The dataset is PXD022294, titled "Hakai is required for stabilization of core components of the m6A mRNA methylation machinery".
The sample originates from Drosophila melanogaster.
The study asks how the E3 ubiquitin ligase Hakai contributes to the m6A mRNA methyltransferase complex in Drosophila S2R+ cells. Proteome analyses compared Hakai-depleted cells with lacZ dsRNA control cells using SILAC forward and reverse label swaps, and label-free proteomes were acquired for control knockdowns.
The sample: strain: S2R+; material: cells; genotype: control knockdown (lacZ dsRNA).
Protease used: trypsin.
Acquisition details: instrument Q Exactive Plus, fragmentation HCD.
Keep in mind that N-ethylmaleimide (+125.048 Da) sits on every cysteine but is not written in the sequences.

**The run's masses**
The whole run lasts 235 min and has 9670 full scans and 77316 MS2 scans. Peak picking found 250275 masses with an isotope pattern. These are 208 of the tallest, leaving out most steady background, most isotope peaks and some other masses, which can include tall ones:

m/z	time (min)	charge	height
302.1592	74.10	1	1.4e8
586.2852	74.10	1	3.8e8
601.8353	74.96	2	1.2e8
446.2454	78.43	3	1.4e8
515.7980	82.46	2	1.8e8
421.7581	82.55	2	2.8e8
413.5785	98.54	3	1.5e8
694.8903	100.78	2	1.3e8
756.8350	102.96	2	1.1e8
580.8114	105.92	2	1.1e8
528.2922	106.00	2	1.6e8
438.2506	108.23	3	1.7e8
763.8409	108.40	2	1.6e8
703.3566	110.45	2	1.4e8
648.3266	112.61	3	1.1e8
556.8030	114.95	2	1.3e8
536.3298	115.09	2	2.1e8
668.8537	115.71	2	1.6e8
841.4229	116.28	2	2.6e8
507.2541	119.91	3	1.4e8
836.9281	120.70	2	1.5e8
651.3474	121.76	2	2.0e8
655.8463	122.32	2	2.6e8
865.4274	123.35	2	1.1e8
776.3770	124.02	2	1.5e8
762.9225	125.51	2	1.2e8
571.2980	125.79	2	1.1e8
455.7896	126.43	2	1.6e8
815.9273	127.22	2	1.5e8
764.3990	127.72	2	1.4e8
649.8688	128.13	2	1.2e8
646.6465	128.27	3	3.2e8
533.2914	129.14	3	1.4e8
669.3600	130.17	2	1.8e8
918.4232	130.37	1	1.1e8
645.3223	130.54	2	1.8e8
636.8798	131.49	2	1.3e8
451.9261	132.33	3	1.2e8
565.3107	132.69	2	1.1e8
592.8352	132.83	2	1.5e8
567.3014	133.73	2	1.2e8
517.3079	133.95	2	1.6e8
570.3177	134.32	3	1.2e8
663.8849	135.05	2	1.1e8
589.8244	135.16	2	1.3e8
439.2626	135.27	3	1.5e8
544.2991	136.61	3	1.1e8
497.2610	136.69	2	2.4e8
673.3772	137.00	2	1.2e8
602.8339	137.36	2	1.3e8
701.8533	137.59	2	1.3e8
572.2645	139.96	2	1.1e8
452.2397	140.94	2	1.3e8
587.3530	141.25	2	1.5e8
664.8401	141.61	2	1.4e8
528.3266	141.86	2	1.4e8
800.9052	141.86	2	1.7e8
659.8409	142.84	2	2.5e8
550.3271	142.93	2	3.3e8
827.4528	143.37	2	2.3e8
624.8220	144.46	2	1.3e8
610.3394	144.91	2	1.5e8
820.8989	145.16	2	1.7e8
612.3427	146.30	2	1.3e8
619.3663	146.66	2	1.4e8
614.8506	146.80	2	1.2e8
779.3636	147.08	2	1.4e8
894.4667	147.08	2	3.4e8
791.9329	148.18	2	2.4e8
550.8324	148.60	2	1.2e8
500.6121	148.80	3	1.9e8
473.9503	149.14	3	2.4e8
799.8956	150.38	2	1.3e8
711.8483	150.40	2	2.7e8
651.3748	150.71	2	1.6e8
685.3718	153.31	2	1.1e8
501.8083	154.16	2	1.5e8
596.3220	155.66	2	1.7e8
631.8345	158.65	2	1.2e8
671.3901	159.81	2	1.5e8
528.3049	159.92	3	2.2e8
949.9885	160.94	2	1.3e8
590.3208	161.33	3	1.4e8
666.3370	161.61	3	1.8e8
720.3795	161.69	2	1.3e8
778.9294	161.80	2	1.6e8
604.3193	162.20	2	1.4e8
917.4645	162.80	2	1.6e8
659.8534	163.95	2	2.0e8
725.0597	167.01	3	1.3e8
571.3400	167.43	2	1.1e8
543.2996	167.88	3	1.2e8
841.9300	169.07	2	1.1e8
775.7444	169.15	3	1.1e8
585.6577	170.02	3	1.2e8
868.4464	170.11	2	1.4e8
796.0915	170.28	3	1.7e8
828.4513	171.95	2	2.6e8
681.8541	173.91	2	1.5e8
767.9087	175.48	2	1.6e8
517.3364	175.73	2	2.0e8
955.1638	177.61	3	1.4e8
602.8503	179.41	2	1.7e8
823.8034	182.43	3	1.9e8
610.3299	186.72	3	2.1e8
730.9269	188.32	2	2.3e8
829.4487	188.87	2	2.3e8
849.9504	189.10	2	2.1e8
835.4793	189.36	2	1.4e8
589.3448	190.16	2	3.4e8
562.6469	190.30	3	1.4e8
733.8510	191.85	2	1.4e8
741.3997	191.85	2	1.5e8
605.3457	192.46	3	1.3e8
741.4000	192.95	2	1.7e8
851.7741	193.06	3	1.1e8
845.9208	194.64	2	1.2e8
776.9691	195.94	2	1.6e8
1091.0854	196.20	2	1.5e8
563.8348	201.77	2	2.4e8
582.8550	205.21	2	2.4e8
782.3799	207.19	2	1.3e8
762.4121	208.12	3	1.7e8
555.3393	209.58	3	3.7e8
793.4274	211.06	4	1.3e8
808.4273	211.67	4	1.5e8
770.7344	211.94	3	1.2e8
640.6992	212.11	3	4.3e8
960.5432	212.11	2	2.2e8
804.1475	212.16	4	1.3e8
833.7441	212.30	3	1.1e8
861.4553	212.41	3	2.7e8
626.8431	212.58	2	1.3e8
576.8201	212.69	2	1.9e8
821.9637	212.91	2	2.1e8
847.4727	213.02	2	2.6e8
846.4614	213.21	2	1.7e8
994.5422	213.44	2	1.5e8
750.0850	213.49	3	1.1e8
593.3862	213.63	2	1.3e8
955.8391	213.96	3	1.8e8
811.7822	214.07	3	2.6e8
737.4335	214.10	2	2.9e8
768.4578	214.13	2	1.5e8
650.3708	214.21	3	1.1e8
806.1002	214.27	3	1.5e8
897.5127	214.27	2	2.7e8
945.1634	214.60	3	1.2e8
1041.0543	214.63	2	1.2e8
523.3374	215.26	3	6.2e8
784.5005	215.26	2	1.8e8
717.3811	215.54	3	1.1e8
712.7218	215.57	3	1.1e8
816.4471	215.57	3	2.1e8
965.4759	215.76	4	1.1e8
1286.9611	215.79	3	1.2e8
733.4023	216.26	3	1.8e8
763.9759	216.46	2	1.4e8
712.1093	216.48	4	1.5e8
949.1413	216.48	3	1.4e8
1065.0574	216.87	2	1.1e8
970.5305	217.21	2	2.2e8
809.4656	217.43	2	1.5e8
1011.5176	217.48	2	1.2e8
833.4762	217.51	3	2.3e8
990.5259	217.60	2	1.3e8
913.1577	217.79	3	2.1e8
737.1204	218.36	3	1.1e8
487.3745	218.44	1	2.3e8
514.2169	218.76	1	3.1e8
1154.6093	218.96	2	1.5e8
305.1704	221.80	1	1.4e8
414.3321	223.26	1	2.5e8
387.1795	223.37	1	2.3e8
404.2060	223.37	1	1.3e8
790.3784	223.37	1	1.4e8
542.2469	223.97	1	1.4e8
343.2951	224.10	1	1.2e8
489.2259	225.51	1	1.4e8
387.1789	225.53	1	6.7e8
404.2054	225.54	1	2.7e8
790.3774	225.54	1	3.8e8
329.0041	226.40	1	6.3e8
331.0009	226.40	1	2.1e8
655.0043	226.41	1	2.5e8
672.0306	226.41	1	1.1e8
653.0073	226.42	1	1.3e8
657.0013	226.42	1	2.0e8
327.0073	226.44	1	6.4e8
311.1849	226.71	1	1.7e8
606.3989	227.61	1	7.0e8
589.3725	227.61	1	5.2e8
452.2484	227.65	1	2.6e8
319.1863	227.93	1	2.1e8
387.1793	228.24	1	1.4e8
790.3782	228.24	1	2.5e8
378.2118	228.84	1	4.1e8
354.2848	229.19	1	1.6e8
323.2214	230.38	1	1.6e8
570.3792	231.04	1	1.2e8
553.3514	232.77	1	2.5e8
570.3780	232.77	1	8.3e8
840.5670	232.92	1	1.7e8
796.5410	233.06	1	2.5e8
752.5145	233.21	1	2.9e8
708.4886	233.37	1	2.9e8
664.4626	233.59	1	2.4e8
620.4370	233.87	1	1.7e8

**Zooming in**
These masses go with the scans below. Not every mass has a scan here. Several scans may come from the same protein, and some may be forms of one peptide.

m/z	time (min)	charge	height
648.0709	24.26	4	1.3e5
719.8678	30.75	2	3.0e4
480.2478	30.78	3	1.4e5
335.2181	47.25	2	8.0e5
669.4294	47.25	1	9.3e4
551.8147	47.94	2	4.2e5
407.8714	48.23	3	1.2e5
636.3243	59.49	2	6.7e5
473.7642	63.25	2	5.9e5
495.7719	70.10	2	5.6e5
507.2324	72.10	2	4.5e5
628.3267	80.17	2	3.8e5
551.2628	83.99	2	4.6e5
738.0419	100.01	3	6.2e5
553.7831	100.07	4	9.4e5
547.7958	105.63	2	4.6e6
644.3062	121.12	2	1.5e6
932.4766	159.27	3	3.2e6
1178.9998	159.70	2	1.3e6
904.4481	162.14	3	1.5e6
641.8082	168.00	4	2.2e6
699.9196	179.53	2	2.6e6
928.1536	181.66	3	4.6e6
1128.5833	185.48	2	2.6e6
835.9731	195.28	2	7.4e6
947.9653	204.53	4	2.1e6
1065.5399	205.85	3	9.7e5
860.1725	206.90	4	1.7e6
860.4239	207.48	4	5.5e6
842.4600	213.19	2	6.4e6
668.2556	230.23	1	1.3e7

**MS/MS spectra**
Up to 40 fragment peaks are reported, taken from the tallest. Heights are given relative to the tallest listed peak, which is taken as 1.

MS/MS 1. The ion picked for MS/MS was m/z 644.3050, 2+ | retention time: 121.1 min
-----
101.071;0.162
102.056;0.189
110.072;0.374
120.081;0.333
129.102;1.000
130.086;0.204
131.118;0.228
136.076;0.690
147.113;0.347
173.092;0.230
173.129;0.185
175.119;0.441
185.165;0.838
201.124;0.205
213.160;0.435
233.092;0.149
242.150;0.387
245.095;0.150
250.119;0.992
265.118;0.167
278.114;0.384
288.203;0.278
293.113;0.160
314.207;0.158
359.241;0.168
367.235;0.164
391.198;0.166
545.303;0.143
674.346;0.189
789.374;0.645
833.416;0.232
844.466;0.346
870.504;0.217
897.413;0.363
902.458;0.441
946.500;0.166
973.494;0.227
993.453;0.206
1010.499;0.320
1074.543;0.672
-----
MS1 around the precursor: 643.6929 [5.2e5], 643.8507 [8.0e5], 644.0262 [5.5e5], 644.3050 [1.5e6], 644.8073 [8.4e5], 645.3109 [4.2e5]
Ions assigned: 120.081 (immonium F) | 129.102 (y1-H2O) | 130.086 (y1-NH3) | 136.076 (immonium Y) | 147.113 (y1) | 250.119 (a2) | 278.114 (b2) | 391.198 (b3) | 833.416 (y7-CH4SO) | 897.413 (y7) | 946.500 (y8-CH4SO) | 1010.499 (y8)
Candidate: NYINM(+15.99)NDFLK, probability 0.90
Source protein: Rab11 interacting protein, isoform D (Rip11, X2JL40)
Probably co-isolated: LVTAIDEADLAR/2 at m/z 643.85, with 175.119 (y1) | 213.160 (b2) | 314.207 (b3) | 359.241 (y3) | 545.303 (y5) | 674.346 (y6) | 789.374 (y7) | 902.458 (y8) | 973.494 (y9) | 1074.543 (y10)

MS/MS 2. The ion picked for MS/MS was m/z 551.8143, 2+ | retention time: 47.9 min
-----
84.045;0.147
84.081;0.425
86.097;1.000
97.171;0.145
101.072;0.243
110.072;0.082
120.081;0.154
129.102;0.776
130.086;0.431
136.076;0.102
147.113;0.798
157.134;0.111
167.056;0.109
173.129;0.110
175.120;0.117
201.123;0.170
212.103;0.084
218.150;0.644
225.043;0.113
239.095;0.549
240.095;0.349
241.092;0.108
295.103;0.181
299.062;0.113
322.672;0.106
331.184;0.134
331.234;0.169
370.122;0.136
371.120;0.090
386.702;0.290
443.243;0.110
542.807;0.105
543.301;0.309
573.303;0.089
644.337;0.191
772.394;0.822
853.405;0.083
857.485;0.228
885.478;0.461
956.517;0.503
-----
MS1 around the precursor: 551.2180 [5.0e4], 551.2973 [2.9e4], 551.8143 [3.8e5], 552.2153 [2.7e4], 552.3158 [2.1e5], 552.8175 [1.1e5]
Ions assigned: 84.045 (immonium E-H2O) | 84.081 (immonium K-NH3) | 86.097 (immonium L/I) | 101.072 (immonium Q) | 129.102 (y1-H2O) | 130.086 (y1-NH3) | 147.113 (y1) | 201.123 (y2-NH3) | 218.150 (y2) | 322.672 (b6(2+)) | 331.234 (y3) | 386.702 (b7(2+)) | 443.243 (b8(2+)) | 542.807 (precursor-H2O(2+)) | 543.301 (precursor-NH3(2+)) | 573.303 (b5) | 644.337 (b6) | 772.394 (b7) | 857.485 (a8) | 885.478 (b8) | 956.517 (b9)
Candidate: RSEISAQLAK, probability 0.99
Source protein: Rab11 interacting protein, isoform D (Rip11, X2JL40)

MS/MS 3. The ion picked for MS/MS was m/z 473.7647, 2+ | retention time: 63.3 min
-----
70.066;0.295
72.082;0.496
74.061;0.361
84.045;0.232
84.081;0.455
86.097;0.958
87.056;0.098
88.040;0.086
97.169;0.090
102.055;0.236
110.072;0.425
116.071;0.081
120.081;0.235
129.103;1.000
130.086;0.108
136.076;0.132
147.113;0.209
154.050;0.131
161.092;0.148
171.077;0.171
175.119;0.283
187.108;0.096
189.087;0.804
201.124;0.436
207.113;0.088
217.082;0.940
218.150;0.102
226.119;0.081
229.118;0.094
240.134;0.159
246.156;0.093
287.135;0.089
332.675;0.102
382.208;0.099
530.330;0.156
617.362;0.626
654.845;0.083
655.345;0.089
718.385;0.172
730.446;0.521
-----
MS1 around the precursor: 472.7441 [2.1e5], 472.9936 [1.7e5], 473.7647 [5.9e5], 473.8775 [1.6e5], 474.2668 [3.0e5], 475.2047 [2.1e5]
Ions assigned: 84.045 (immonium E-H2O) | 84.081 (immonium K-NH3) | 86.097 (immonium L/I) | 102.055 (immonium E) | 129.103 (y1-H2O) | 130.086 (y1-NH3) | 147.113 (y1) | 189.087 (a2) | 201.124 (y2-NH3) | 217.082 (b2) | 218.150 (y2) | 287.135 (int SAQ) | 530.330 (y5) | 617.362 (y6) | 730.446 (y7)
Candidate: SEISAQLAK, probability 0.99
Source protein: Rab11 interacting protein, isoform D (Rip11, X2JL40)

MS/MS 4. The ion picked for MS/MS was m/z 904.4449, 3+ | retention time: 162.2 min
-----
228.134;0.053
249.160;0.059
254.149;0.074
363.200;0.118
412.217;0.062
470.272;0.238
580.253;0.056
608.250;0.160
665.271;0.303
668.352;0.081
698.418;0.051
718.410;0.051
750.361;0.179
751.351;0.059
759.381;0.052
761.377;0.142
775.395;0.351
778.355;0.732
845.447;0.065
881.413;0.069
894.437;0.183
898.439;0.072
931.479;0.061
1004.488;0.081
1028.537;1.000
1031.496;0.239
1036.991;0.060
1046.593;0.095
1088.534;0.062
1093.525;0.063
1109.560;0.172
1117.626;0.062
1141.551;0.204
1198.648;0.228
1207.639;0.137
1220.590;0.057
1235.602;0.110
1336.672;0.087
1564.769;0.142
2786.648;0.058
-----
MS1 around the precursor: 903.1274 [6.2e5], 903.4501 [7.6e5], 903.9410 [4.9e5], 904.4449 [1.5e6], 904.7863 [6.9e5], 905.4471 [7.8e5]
Ions assigned: no assignments
Candidate: no reliable match

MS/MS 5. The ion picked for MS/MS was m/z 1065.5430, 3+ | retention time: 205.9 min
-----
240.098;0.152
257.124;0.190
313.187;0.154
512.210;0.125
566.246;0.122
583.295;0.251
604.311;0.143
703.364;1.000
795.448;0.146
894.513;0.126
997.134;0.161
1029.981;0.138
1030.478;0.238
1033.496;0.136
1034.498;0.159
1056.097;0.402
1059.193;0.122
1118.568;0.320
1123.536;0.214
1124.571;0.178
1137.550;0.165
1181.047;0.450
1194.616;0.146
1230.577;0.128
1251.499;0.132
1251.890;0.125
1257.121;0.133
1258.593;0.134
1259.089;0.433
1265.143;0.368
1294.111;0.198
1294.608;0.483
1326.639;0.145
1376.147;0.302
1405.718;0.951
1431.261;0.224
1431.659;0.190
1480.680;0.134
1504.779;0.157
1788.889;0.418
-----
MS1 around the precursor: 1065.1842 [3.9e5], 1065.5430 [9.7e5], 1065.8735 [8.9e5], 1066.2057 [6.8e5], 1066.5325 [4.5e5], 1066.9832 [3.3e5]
Ions assigned: 512.210 (int PNGQD) | 566.246 (b5) | 583.295 (y5) | 703.364 (y13(2+)) | 795.448 (y7) | 894.513 (y8) | 1059.193 (precursor-H2O(3+)) | 1194.616 (y11) | 1265.143 (y23(2+)) | 1405.718 (y13) | 1504.779 (y14) | 1788.889 (b16)
Candidate: ISYSDVFGDVVQHELVPNGQDVLVGQHNK selected as M+1, probability 0.90
Source protein: HECT-type E3 ubiquitin transferase (Ube3a, Q9VTH1)

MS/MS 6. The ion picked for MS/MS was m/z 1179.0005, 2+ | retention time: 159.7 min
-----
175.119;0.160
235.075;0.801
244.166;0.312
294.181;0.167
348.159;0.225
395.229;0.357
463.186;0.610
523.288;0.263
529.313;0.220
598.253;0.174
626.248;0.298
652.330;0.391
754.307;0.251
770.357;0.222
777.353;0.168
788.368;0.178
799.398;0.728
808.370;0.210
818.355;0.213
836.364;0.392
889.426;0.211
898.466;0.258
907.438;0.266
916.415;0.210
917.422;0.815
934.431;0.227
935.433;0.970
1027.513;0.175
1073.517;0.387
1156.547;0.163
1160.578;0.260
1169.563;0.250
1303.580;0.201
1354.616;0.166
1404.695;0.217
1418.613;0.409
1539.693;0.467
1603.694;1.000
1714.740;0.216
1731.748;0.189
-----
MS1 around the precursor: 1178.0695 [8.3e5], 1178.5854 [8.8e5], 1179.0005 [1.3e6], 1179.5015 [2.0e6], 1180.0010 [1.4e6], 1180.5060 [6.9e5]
Ions assigned: 235.075 (b2) | 294.181 (y2) | 348.159 (b3) | 395.229 (y3) | 463.186 (b4) | 523.288 (y4) | 598.253 (a5) | 626.248 (b5) | 652.330 (y5) | 754.307 (b6) | 799.398 (y6) | 898.466 (y7) | 1027.513 (y8) | 1156.547 (y9) | 1303.580 (y10) | 1354.616 (y11-CH4SO) | 1418.613 (y11) | 1539.693 (y13-CH4SO) | 1603.694 (y13) | 1714.740 (y14-NH3) | 1731.748 (y14)
Candidate: SM(+15.99)LDYQGQDM(+15.99)EEVFEQTFK, probability 0.99
Source protein: HECT-type E3 ubiquitin transferase (Ube3a, Q9VTH1)

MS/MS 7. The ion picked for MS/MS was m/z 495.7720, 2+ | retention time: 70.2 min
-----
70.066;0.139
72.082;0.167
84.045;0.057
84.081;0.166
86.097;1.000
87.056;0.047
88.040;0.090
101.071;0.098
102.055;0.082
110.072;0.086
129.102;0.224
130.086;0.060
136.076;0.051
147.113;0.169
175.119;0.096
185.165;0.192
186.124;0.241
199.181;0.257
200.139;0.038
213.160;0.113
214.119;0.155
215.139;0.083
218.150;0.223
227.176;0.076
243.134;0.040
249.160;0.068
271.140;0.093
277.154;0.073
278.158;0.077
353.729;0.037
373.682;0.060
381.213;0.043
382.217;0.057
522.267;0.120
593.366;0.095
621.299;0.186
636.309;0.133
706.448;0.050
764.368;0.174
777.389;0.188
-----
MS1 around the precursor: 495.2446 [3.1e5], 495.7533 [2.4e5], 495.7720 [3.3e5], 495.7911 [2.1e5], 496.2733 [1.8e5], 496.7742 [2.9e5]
Ions assigned: 70.066 (immonium P) | 84.045 (immonium Q-NH3) | 86.097 (immonium L/I) | 87.056 (immonium N) | 101.071 (immonium Q) | 136.076 (immonium Y) | 175.119 (y1) | 199.181 (a2) | 227.176 (b2) | 373.682 (y6-H2O(2+)) | 522.267 (y4) | 636.309 (y5) | 764.368 (y6)
Candidate: ILQNPYSR, probability 0.75
Source protein: Rab11 interacting protein, isoform D (Rip11, X2JL40), if the peptide is right

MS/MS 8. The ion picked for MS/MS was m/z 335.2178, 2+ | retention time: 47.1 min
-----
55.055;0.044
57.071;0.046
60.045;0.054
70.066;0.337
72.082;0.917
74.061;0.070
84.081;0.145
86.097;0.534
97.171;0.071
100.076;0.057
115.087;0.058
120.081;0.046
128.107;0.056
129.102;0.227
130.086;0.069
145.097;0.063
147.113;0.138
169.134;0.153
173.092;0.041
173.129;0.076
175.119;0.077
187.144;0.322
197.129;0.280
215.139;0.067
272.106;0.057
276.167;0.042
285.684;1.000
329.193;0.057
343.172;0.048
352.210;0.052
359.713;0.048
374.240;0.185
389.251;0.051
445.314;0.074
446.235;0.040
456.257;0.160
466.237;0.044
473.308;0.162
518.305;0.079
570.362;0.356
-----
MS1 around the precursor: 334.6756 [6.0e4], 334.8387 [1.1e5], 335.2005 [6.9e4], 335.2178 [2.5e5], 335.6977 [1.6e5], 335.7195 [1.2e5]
Ions assigned: 70.066 (immonium P) | 72.082 (immonium V) | 84.081 (immonium K-NH3) | 86.097 (immonium L/I) | 129.102 (y1-H2O) | 130.086 (y1-NH3) | 147.113 (y1) | 169.134 (a2) | 197.129 (b2) | 285.684 (y6(2+)) | 374.240 (y4) | 473.308 (y5) | 570.362 (y6)
Candidate: VPVGGLK, probability 0.95
Source protein: HECT-type E3 ubiquitin transferase (Ube3a, Q9VTH1)

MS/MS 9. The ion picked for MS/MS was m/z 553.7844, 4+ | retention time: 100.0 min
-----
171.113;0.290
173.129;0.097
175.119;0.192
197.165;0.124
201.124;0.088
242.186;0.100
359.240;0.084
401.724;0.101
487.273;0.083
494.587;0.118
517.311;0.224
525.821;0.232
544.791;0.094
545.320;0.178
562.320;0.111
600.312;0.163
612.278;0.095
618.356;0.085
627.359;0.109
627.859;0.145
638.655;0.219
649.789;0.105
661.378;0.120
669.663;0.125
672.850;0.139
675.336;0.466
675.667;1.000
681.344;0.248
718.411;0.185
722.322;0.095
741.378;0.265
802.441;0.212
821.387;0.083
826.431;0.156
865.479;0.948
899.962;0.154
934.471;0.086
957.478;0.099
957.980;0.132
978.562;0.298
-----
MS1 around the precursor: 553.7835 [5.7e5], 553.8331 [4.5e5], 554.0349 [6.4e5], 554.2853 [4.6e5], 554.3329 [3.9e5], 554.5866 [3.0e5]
Ions assigned: 171.113 (b2) | 175.119 (y1) | 359.240 (y3) | 401.724 (y8(2+)) | 494.587 (y13(3+)) | 517.311 (y5) | 600.312 (y16(3+)) | 618.356 (y6) | 638.655 (y17(3+)) | 672.850 (y12(2+)) | 681.344 (y18(3+)) | 741.378 (y13(2+)) | 802.441 (y8) | 826.431 (y15(2+)) | 899.962 (y16(2+)) | 957.478 (y17(2+)) | 957.980 (y17(2+)+i)
Candidate: AVQDFGLHQREEPSTSALAR, probability 0.99
Source protein: Chloride channel protein (ClC-b, Q7JZ25)
Probably co-isolated: KIFGVTLSGGK/2 at m/z 553.83, with 242.186 (b2) | 562.320 (y6) | 718.411 (y8) | 865.479 (y9) | 978.562 (y10)

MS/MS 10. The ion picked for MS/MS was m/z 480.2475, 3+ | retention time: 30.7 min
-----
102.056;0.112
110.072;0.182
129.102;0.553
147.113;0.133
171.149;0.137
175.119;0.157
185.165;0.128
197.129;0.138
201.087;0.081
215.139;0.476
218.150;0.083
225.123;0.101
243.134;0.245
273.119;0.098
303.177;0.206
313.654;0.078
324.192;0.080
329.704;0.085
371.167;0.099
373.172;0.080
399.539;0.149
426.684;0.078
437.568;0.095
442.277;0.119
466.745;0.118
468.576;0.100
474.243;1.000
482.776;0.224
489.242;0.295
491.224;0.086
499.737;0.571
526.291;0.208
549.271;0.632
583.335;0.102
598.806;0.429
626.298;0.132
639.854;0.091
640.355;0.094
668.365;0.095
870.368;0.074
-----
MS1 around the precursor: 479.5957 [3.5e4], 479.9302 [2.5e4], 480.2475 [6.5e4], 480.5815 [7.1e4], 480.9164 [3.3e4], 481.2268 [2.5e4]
Ions assigned: 102.056 (a1) | 110.072 (immonium H) | 175.119 (y1) | 215.139 (a2) | 225.123 (b2-H2O) | 243.134 (b2) | 303.177 (y2) | 313.654 (y5(2+)) | 324.192 (b3-H2O) | 371.167 (y6(2+)) | 373.172 (int KED) | 399.539 (y10(3+)) | 426.684 (y7-H2O(2+)) | 466.745 (b8-H2O(2+)) | 474.243 (precursor-H2O(3+)) | 489.242 (y4) | 491.224 (y8-NH3(2+)) | 499.737 (y8(2+)) | 549.271 (y9(2+)) | 598.806 (y10(2+)) | 626.298 (y5) | 870.368 (y7)
Candidate: ELVVKEDHGEQR, probability 0.99
Source protein: FI21236p1 (rump, Q9VHC7)

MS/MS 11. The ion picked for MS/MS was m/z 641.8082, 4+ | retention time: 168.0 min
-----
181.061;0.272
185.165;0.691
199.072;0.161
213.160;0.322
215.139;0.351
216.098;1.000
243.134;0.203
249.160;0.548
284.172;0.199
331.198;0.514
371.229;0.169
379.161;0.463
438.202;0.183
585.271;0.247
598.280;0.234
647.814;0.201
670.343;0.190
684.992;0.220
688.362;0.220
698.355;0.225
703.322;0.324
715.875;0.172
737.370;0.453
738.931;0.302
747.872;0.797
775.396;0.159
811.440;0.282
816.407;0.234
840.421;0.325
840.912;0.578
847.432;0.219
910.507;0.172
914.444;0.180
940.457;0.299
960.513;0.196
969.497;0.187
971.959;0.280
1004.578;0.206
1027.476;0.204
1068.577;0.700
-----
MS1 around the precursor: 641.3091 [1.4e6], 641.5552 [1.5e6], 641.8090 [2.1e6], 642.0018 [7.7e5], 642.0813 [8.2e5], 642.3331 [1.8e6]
Ions assigned: 199.072 (b2-NH3) | 216.098 (b2) | 284.172 (y2) | 379.161 (b3) | 598.280 (y10(2+)) | 647.814 (y11(2+)) | 715.875 (y13-CH4SO(2+)) | 747.872 (y13(2+)) | 840.421 (y7) | 840.912 (y14(2+)) | 914.444 (y15(2+)) | 971.959 (y16(2+)) | 1027.476 (y17-NH3(2+))
Candidate: SQYIQDFWSIVHAM(+15.99)PSEDKHK selected as M+2, probability 0.98
Source protein: HECT-type E3 ubiquitin transferase (Ube3a, Q9VTH1)

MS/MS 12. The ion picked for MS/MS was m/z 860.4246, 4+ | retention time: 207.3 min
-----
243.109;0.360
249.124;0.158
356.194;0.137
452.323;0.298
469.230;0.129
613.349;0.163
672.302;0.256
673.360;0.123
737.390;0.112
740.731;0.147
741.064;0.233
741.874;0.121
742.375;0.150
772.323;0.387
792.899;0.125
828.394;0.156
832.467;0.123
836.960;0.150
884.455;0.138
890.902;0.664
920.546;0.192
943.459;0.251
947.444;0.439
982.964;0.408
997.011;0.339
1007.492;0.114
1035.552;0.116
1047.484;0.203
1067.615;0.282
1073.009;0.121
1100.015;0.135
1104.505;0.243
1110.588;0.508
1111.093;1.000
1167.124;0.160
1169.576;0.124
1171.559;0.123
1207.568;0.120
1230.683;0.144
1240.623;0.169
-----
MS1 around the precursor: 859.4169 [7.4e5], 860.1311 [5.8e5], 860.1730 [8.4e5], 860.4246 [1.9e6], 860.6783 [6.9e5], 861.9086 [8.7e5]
Ions assigned: 356.194 (int NIQ) | 452.323 (b4) | 469.230 (int PLEE) | 673.360 (y5) | 737.390 (b12(2+)) | 890.902 (y14(2+)) | 920.546 (b8) | 947.444 (y15(2+)) | 982.964 (y16(2+)) | 1047.484 (y17(2+)) | 1067.615 (b9) | 1104.505 (y18(2+)) | 1230.683 (b10)
Candidate: KPLIPLEEFYNEALSENIQM(+15.99)HHDYLSYK selected as M+1, probability 0.90
Source protein: HECT-type E3 ubiquitin transferase (Ube3a, Q9VTH1)

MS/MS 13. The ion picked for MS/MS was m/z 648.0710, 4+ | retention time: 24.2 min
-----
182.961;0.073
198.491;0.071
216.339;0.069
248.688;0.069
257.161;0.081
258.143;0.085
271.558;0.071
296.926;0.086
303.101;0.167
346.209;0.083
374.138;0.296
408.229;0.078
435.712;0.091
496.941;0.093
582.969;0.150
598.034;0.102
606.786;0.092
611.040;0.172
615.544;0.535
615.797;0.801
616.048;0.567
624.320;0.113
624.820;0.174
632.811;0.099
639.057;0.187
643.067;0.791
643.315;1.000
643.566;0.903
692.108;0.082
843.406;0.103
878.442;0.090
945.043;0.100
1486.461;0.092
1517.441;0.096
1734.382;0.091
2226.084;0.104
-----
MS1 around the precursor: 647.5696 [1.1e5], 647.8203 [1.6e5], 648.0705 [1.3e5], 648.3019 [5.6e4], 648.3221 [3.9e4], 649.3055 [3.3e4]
Ions assigned: no assignments
Candidate: no reliable match

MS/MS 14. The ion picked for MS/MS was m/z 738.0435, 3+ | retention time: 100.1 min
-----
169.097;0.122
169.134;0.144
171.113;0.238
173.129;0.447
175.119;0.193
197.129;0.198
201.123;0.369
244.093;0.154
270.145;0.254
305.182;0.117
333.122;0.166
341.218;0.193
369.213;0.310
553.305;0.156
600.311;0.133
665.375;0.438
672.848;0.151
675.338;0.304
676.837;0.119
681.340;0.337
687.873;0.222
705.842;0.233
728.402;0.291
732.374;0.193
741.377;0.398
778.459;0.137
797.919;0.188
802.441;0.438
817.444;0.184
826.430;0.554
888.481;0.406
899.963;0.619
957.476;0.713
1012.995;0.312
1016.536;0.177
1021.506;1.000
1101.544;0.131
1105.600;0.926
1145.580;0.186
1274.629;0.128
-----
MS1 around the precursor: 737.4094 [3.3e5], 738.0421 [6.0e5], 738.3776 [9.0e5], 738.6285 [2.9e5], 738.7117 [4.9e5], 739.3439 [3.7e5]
The same neutral mass as scan 9, in a different charge state and at about the same time. Shared peaks include that scan's y1, y8, y12(2+), y13(2+), y15(2+), y16(2+), y17(2+) and y18(3+).
Ions assigned: 171.113 (b2) | 175.119 (y1) | 244.093 (int QD) | 672.848 (y12(2+)) | 681.340 (y18(3+)) | 705.842 (b12(2+)) | 732.374 (precursor-NH3(3+)) | 741.377 (y13(2+)) | 797.919 (y14(2+)) | 802.441 (y8) | 826.430 (y15(2+)) | 899.963 (y16(2+)) | 957.476 (y17(2+)) | 1012.995 (y18-NH3(2+)) | 1021.506 (y18(2+))
Candidate: AVQDFGLHQREEPSTSALAR, probability 0.90
Source protein: Chloride channel protein (ClC-b, Q7JZ25)

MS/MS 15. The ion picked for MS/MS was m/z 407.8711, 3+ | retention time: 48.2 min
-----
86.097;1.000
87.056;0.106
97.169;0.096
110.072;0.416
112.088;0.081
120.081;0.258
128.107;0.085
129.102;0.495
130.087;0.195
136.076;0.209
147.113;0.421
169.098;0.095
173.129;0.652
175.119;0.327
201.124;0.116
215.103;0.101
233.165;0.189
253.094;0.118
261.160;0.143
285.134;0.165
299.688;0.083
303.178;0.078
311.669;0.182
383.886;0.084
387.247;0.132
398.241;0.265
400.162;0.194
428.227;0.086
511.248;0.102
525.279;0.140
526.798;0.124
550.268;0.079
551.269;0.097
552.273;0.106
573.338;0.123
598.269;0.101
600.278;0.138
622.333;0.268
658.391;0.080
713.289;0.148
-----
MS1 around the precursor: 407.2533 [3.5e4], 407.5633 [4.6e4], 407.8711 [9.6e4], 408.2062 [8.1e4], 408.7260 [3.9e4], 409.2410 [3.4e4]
Ions assigned: 86.097 (immonium L/I) | 110.072 (immonium H) | 120.081 (immonium F) | 129.102 (y1-H2O) | 130.087 (y1-NH3) | 147.113 (y1) | 173.129 (a2) | 201.124 (b2) | 233.165 (int LF-CO) | 253.094 (int HD) | 261.160 (int LF) | 285.134 (int FH) | 311.669 (y6(2+)) | 400.162 (int FHD) | 428.227 (y4) | 511.248 (y9(2+)) | 525.279 (y5) | 600.278 (b5) | 622.333 (y6)
Candidate: SLFHDPPGSHK, probability 0.99
Source protein: Chloride channel protein (ClC-b, Q7JZ25)

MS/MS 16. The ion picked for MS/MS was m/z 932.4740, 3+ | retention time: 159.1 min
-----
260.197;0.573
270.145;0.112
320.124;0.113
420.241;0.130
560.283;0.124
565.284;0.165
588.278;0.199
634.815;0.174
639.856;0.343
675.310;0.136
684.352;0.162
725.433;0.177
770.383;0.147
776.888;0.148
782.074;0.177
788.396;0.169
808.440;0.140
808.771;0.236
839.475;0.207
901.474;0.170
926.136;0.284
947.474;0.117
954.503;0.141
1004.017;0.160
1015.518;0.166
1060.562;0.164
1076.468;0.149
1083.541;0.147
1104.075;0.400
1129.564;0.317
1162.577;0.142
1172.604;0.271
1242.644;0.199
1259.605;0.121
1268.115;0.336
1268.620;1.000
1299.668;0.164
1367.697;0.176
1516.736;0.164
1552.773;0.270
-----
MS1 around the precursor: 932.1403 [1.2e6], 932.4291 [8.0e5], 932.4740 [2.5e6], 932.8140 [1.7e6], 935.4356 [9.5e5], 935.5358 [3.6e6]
Ions assigned: 260.197 (y2) | 320.124 (b3-H2O) | 420.241 (y7(2+)) | 560.283 (a5) | 565.284 (b10(2+)) | 588.278 (b5) | 634.815 (y11(2+)) | 675.310 (b6) | 684.352 (y12(2+)) | 725.433 (y6) | 770.383 (b7-H2O) | 776.888 (y14(2+)) | 788.396 (b7) | 839.475 (y7) | 901.474 (b8) | 926.136 (precursor-H2O(3+)) | 947.474 (y17(2+)) | 954.503 (y8) | 1004.017 (y18(2+)) | 1015.518 (b9) | 1060.562 (y19(2+)) | 1083.541 (y9) | 1104.075 (y20(2+)) | 1129.564 (b10) | 1172.604 (y21(2+)) | 1242.644 (b11) | 1259.605 (b23-NH3(2+)) | 1268.115 (b23(2+)) | 1268.620 (y11) | 1299.668 (b12) | 1367.697 (y12) | 1552.773 (y14)
Candidate: YSSLHSILNNIGQVGQEDNPRPDLK selected as M+1, probability 0.99
Source protein: HECT-type E3 ubiquitin transferase (Ube3a, Q9VTH1)

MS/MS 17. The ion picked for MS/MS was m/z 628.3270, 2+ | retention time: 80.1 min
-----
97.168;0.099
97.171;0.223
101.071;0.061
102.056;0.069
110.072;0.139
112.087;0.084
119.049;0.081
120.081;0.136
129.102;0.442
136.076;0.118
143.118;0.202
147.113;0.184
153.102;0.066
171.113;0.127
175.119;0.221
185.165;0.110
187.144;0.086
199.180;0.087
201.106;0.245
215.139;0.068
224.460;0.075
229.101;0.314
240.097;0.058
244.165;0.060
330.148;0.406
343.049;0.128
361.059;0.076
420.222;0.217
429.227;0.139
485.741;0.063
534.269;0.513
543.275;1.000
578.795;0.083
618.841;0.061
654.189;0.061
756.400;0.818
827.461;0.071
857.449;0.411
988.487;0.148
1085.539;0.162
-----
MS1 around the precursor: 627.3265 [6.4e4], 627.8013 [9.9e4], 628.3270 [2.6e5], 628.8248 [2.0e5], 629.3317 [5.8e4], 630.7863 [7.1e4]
Ions assigned: 102.056 (immonium E) | 112.087 (immonium R-NH3) | 143.118 (a2) | 153.102 (b2-H2O) | 171.113 (b2) | 175.119 (y1) | 201.106 (int PM-CO) | 229.101 (int PM) | 330.148 (int PMT) | 420.222 (y8-H2O(2+)) | 429.227 (y8(2+)) | 485.741 (y9-H2O(2+)) | 534.269 (y10-H2O(2+)) | 543.275 (y10(2+)) | 578.795 (y11(2+)) | 756.400 (y7) | 857.449 (y8) | 988.487 (y9) | 1085.539 (y10)
Candidate: VAPMTPNEVAAR, probability 0.99
Source protein: HECT-type E3 ubiquitin transferase (Ube3a, Q9VTH1)

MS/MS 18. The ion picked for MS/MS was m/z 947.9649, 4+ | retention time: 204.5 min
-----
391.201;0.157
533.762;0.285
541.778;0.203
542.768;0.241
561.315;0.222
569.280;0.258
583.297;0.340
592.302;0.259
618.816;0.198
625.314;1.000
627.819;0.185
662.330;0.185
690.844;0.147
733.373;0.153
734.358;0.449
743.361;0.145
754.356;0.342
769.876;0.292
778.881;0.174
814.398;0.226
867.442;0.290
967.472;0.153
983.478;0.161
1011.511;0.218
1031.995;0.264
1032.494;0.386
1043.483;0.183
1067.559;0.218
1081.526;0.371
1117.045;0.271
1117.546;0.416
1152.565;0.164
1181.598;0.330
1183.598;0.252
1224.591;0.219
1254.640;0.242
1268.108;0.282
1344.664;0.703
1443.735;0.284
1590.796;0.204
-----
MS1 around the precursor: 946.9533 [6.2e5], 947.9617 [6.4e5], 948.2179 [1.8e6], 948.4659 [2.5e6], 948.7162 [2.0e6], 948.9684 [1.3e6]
Ions assigned: 391.201 (y3) | 541.778 (b10(2+)) | 561.315 (y5-CH4SO) | 583.297 (b11-H2O(2+)) | 592.302 (b11(2+)) | 618.816 (b12-H2O(2+)) | 625.314 (y5) | 627.819 (b12(2+)) | 662.330 (b13-H2O(2+)) | 690.844 (b14-H2O(2+)) | 734.358 (b15-H2O(2+)) | 743.361 (b15(2+)) | 754.356 (y6) | 769.876 (b16-H2O(2+)) | 778.881 (b16(2+)) | 814.398 (b17(2+)) | 867.442 (y7) | 967.472 (y16(2+)) | 1011.511 (b9) | 1031.995 (y17(2+)) | 1032.494 (y17(2+)+i) | 1043.483 (b21(2+)) | 1067.559 (y9) | 1081.526 (y18(2+)) | 1117.045 (y19(2+)) | 1117.546 (y19(2+)+i) | 1152.565 (y20(2+)) | 1181.598 (y10) | 1183.598 (b11) | 1224.591 (y22(2+)) | 1254.640 (b12) | 1268.108 (y23(2+)) | 1344.664 (y11) | 1443.735 (y12) | 1590.796 (y13)
Candidate: VPLEDRTEAATASGSAAVEDDLFVYNSLLEPHM(+15.99)PK, probability 0.99
Source protein: HECT-type E3 ubiquitin transferase (Ube3a, Q9VTH1)

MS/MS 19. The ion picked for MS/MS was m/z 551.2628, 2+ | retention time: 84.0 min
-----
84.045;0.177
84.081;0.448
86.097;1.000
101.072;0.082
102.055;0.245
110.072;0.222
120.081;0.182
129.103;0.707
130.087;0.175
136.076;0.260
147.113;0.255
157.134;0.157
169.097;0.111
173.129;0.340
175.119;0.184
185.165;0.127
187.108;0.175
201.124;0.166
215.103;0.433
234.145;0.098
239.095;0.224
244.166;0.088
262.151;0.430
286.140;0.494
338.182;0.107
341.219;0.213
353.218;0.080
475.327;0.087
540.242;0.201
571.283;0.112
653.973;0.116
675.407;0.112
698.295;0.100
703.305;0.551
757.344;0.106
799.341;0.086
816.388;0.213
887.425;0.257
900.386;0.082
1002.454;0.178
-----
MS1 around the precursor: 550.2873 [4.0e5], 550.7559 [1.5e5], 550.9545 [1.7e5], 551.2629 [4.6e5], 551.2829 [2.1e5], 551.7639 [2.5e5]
Ions assigned: 86.097 (immonium L/I) | 136.076 (immonium Y) | 175.119 (y1) | 187.108 (a2) | 215.103 (b2) | 262.151 (y2) | 286.140 (b3) | 540.242 (y4) | 703.305 (y5) | 816.388 (y6) | 887.425 (y7) | 1002.454 (y8)
Candidate: VDALYYDSR, probability 0.99
Source protein: HECT-type E3 ubiquitin transferase (Ube3a, Q9VTH1)

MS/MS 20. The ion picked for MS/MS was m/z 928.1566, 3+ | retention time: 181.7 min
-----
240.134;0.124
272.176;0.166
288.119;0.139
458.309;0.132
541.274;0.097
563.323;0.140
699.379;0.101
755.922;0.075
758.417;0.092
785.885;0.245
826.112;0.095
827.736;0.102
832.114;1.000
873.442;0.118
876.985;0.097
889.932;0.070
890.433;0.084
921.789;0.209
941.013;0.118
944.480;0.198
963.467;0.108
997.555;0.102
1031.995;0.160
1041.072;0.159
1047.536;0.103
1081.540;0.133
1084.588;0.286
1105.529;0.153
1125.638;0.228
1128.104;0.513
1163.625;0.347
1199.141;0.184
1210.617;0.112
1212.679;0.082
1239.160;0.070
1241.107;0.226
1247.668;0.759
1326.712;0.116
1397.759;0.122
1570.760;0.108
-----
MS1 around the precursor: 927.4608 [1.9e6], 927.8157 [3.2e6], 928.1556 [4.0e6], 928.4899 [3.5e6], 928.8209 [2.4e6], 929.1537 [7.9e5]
Ions assigned: 240.134 (int PAA) | 288.119 (b3) | 563.323 (y10(2+)) | 699.379 (y13(2+)) | 755.922 (y14(2+)) | 832.114 (y24(3+)) | 876.985 (y16(2+)) | 941.013 (y17(2+)) | 997.555 (y18(2+)) | 1041.072 (y19(2+)) | 1084.588 (y20(2+)) | 1125.638 (y10) | 1128.104 (y21(2+)) | 1163.625 (y22(2+)) | 1199.141 (y23(2+)) | 1212.679 (y11) | 1239.160 (y24-NH3(2+)) | 1247.668 (y24(2+)) | 1326.712 (y12) | 1397.759 (y13)
Candidate: SAEPAASSSLQELLANSPGALNKEQLR selected as M+1, probability 0.90
Source protein: HECT-type E3 ubiquitin transferase (Ube3a, Q9VTH1)

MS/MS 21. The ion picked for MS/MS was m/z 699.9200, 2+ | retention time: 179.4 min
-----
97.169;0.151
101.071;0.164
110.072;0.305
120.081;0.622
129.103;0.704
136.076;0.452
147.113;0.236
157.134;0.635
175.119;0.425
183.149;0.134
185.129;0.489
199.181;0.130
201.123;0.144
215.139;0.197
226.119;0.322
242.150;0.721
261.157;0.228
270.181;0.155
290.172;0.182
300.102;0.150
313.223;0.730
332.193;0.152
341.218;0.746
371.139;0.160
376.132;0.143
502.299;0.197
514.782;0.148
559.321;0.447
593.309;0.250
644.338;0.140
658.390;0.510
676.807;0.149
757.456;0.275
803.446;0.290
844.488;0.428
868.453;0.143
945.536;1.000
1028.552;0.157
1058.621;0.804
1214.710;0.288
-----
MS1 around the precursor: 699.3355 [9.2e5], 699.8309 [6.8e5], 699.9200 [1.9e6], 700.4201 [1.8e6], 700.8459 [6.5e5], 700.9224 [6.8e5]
Ions assigned: 129.103 (y1-H2O) | 147.113 (y1) | 157.134 (a2) | 185.129 (b2) | 215.139 (int IT) | 242.150 (b3) | 261.157 (y3) | 270.181 (int IGV) | 313.223 (a4) | 332.193 (y4) | 341.218 (b4) | 502.299 (y6) | 559.321 (y7) | 658.390 (y8) | 757.456 (y9) | 844.488 (y10) | 945.536 (y11) | 1058.621 (y12) | 1214.710 (y14)
Candidate: AIGVITSVVGGLAGGK, probability 0.99
Source protein: Chloride channel protein (ClC-b, Q7JZ25)

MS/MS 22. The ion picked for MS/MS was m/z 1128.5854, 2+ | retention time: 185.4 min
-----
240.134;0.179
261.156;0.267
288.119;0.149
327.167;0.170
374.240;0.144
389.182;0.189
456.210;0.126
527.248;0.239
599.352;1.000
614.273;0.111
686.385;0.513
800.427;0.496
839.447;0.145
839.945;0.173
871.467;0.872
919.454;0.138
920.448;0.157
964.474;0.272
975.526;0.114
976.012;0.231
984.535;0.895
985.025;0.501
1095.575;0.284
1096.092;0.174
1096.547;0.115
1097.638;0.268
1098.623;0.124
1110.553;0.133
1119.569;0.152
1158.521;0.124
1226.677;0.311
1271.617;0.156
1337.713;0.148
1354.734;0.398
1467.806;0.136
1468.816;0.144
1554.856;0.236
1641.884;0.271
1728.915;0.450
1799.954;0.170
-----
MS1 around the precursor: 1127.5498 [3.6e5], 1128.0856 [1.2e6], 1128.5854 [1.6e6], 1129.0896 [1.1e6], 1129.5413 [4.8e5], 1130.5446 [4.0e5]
Ions assigned: 240.134 (int PAA) | 261.156 (y2) | 288.119 (b3) | 327.167 (int PAAS) | 374.240 (y3) | 456.210 (b5) | 527.248 (b6) | 599.352 (y6) | 614.273 (b7) | 686.385 (y7) | 800.427 (y8) | 871.467 (y9) | 975.526 (y20-H2O(2+)) | 976.012 (y20-NH3(2+)) | 1097.638 (y11) | 1119.569 (precursor-NH3(2+)) | 1158.521 (b12) | 1226.677 (y12) | 1271.617 (b13) | 1337.713 (y13-NH3) | 1354.734 (y13) | 1467.806 (y14) | 1468.816 (y14+i) | 1554.856 (y15) | 1641.884 (y16) | 1728.915 (y17) | 1799.954 (y18)
Candidate: SAEPAASSSLQELLANSPGALNK selected as M+1, probability 0.99
Source protein: HECT-type E3 ubiquitin transferase (Ube3a, Q9VTH1)

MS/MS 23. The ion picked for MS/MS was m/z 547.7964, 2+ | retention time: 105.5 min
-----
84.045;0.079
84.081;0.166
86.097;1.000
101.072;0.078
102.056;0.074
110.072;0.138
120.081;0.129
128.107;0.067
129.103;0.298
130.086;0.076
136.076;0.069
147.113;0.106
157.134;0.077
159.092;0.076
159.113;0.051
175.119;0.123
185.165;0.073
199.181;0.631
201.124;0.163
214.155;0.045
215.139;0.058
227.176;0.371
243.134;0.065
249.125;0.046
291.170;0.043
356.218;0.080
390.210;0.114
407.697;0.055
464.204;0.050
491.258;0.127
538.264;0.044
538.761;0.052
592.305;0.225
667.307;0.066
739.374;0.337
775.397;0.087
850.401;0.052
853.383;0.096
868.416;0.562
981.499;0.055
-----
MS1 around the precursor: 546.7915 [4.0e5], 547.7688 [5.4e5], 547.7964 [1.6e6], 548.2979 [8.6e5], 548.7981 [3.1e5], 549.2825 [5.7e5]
Ions assigned: 84.045 (immonium E-H2O) | 86.097 (immonium L/I) | 102.056 (immonium E) | 120.081 (immonium F) | 175.119 (y1) | 199.181 (a2) | 215.139 (int LE-CO) | 227.176 (b2) | 243.134 (int LE) | 249.125 (int FT) | 356.218 (b3) | 390.210 (y4) | 491.258 (y5) | 592.305 (y6) | 739.374 (y7) | 850.401 (y8-H2O) | 868.416 (y8) | 981.499 (y9)
Candidate: LLEFTTGSAR, probability 0.99
Source protein: HECT-type E3 ubiquitin transferase (Ube3a, Q9VTH1)

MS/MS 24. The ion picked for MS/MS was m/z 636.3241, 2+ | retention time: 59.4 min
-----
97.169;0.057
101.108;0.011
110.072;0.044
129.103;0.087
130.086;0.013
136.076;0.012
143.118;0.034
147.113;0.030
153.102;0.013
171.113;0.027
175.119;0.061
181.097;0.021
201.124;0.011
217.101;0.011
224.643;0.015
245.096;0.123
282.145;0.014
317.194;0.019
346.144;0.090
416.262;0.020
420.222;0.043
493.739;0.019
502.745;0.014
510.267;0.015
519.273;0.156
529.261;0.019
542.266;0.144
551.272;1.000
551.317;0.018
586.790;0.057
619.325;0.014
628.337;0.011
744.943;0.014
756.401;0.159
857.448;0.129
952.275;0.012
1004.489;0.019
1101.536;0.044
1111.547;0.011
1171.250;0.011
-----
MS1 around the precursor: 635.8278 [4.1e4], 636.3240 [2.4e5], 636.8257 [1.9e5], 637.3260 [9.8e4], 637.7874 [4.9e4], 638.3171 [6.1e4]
Relative to scan 17, this peptide measures about 15.99 Da heavier. Shared peaks include scan 17's b2, y1, y7 and y8. Moved by the same mass, divided by the ion's charge: that scan's y9 to 1004.489, y10 to 1101.536, y10(2+) to 551.272, y11(2+) to 586.790.
Ions assigned: 143.118 (a2) | 153.102 (b2-H2O) | 171.113 (b2) | 175.119 (y1) | 217.101 (int PM(+15.99)-CO) | 245.096 (int PM(+15.99)) | 317.194 (y3) | 346.144 (int PM(+15.99)T) | 416.262 (y4) | 420.222 (y8-H2O(2+)) | 493.739 (y9-H2O(2+)) | 502.745 (y9(2+)) | 519.273 (y10-CH4SO(2+)) | 542.266 (y10-H2O(2+)) | 551.272 (y10(2+)) | 586.790 (y11(2+)) | 756.401 (y7) | 857.448 (y8) | 1004.489 (y9) | 1101.536 (y10)
Candidate: VAPM(+15.99)TPNEVAAR, probability 0.99
Source protein: HECT-type E3 ubiquitin transferase (Ube3a, Q9VTH1)

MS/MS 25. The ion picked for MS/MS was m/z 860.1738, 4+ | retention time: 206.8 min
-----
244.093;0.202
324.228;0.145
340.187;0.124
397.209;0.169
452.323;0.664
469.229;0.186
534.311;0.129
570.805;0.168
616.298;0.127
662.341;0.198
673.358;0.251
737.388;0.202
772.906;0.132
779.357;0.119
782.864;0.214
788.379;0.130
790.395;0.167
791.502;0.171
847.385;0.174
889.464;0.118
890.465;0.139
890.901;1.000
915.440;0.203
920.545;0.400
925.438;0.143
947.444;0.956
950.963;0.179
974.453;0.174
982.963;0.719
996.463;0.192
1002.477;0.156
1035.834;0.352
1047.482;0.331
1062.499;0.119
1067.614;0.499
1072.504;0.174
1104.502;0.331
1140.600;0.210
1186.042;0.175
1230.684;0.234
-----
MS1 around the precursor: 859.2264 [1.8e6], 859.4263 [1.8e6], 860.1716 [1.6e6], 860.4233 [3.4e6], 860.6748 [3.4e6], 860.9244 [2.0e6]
Ions assigned: 244.093 (int NE) | 324.228 (int PLI) | 340.187 (int PLE) | 397.209 (y3) | 452.323 (b4) | 469.229 (int PLEE) | 534.311 (b9(2+)) | 616.298 (int PLEEF) | 673.358 (y5) | 737.388 (b12(2+)) | 772.906 (b13(2+)) | 779.357 (int PLEEFY) | 782.864 (y12(2+)) | 788.379 (y6) | 791.502 (b7) | 847.385 (y13(2+)) | 890.901 (y14(2+)) | 915.440 (y15-CH4SO(2+)) | 920.545 (b8) | 925.438 (y7) | 947.444 (y15(2+)) | 950.963 (y16-CH4SO(2+)) | 974.453 (y16-NH3(2+)) | 982.963 (y16(2+)) | 1047.482 (y17(2+)) | 1062.499 (y8) | 1067.614 (b9) | 1072.504 (y18-CH4SO(2+)) | 1104.502 (y18(2+)) | 1186.042 (y19(2+)) | 1230.684 (b10)
Candidate: KPLIPLEEFYNEALSENIQM(+15.99)HHDYLSYK, probability 0.99
Source protein: HECT-type E3 ubiquitin transferase (Ube3a, Q9VTH1)

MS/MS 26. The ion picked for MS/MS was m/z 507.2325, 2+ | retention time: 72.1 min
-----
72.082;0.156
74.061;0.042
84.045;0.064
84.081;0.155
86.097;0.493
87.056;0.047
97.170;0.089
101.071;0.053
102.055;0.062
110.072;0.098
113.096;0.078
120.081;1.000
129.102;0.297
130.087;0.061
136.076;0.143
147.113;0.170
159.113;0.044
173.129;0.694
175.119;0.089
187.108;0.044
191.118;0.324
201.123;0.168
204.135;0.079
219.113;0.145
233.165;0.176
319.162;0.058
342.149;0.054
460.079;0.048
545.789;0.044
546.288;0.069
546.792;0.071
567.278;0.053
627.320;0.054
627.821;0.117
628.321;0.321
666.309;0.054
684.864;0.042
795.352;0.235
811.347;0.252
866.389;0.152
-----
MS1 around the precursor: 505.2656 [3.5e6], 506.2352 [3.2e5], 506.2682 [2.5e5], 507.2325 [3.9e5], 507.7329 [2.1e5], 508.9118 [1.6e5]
Ions assigned: 84.045 (immonium E-H2O) | 84.081 (immonium K-NH3) | 101.071 (immonium Q) | 102.055 (immonium E) | 120.081 (immonium F) | 129.102 (y1-H2O) | 130.087 (y1-NH3) | 147.113 (y1) | 191.118 (a2) | 219.113 (b2) | 666.309 (y5) | 795.352 (y6) | 866.389 (y7)
Candidate: FAEDQFEK, probability 0.99
Source protein: HECT-type E3 ubiquitin transferase (Ube3a, Q9VTH1)

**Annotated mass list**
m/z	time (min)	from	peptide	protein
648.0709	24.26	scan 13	unknown	-
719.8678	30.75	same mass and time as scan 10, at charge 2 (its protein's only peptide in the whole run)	ELVVKEDHGEQR	rump (rests on one peptide)
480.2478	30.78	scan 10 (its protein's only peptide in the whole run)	ELVVKEDHGEQR	rump (rests on one peptide)
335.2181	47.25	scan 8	VPVGGLK	Ube3a
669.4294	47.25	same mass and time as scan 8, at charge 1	VPVGGLK	Ube3a
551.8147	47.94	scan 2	RSEISAQLAK	Rip11
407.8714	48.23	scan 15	SLFHDPPGSHK	ClC-b
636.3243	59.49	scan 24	VAPM(+15.99)TPNEVAAR	Ube3a
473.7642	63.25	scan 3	SEISAQLAK	Rip11
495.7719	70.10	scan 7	ILQNPYSR (uncertain)	Rip11, if the peptide is right
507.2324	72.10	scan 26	FAEDQFEK	Ube3a
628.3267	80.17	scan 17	VAPMTPNEVAAR	Ube3a
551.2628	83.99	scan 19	VDALYYDSR	Ube3a
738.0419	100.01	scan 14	AVQDFGLHQREEPSTSALAR	ClC-b
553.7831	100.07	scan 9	AVQDFGLHQREEPSTSALAR	ClC-b
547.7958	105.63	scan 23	LLEFTTGSAR	Ube3a
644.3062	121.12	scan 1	NYINM(+15.99)NDFLK	Rip11
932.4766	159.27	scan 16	YSSLHSILNNIGQVGQEDNPRPDLK selected as M+1	Ube3a
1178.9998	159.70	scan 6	SM(+15.99)LDYQGQDM(+15.99)EEVFEQTFK	Ube3a
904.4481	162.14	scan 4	unknown	-
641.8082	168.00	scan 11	SQYIQDFWSIVHAM(+15.99)PSEDKHK selected as M+2	Ube3a
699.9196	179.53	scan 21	AIGVITSVVGGLAGGK	ClC-b
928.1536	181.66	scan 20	SAEPAASSSLQELLANSPGALNKEQLR selected as M+1	Ube3a
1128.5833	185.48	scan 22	SAEPAASSSLQELLANSPGALNK selected as M+1	Ube3a
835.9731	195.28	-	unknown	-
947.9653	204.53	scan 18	VPLEDRTEAATASGSAAVEDDLFVYNSLLEPHM(+15.99)PK	Ube3a
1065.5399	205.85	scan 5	ISYSDVFGDVVQHELVPNGQDVLVGQHNK selected as M+1	Ube3a
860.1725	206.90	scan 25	KPLIPLEEFYNEALSENIQM(+15.99)HHDYLSYK	Ube3a
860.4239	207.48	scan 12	KPLIPLEEFYNEALSENIQM(+15.99)HHDYLSYK selected as M+1	Ube3a
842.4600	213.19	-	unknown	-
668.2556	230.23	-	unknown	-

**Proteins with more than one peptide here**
- Scans 1, 2 and 3: 3 peptides of Rab11 interacting protein, isoform D (Rip11, X2JL40). These scans cover residues 743-752 and 817-826 of its 826 residues. Scan 7 may belong here too.
- Scans 5, 6, 8, 11, 12, 16, 17, 18, 19, 20, 22, 23, 24, 25 and 26: 13 peptides of HECT-type E3 ubiquitin transferase (Ube3a, Q9VTH1). These scans cover residues 71-82, 230-256, 470-512, 523-550, 581-589, 597-621, 761-808 and 882-919 of its 973 residues.
- Scans 9, 14, 15 and 21: 3 peptides of Chloride channel protein (ClC-b, Q7JZ25). These scans cover residues 33-52, 257-272 and 500-510 of its 813 residues.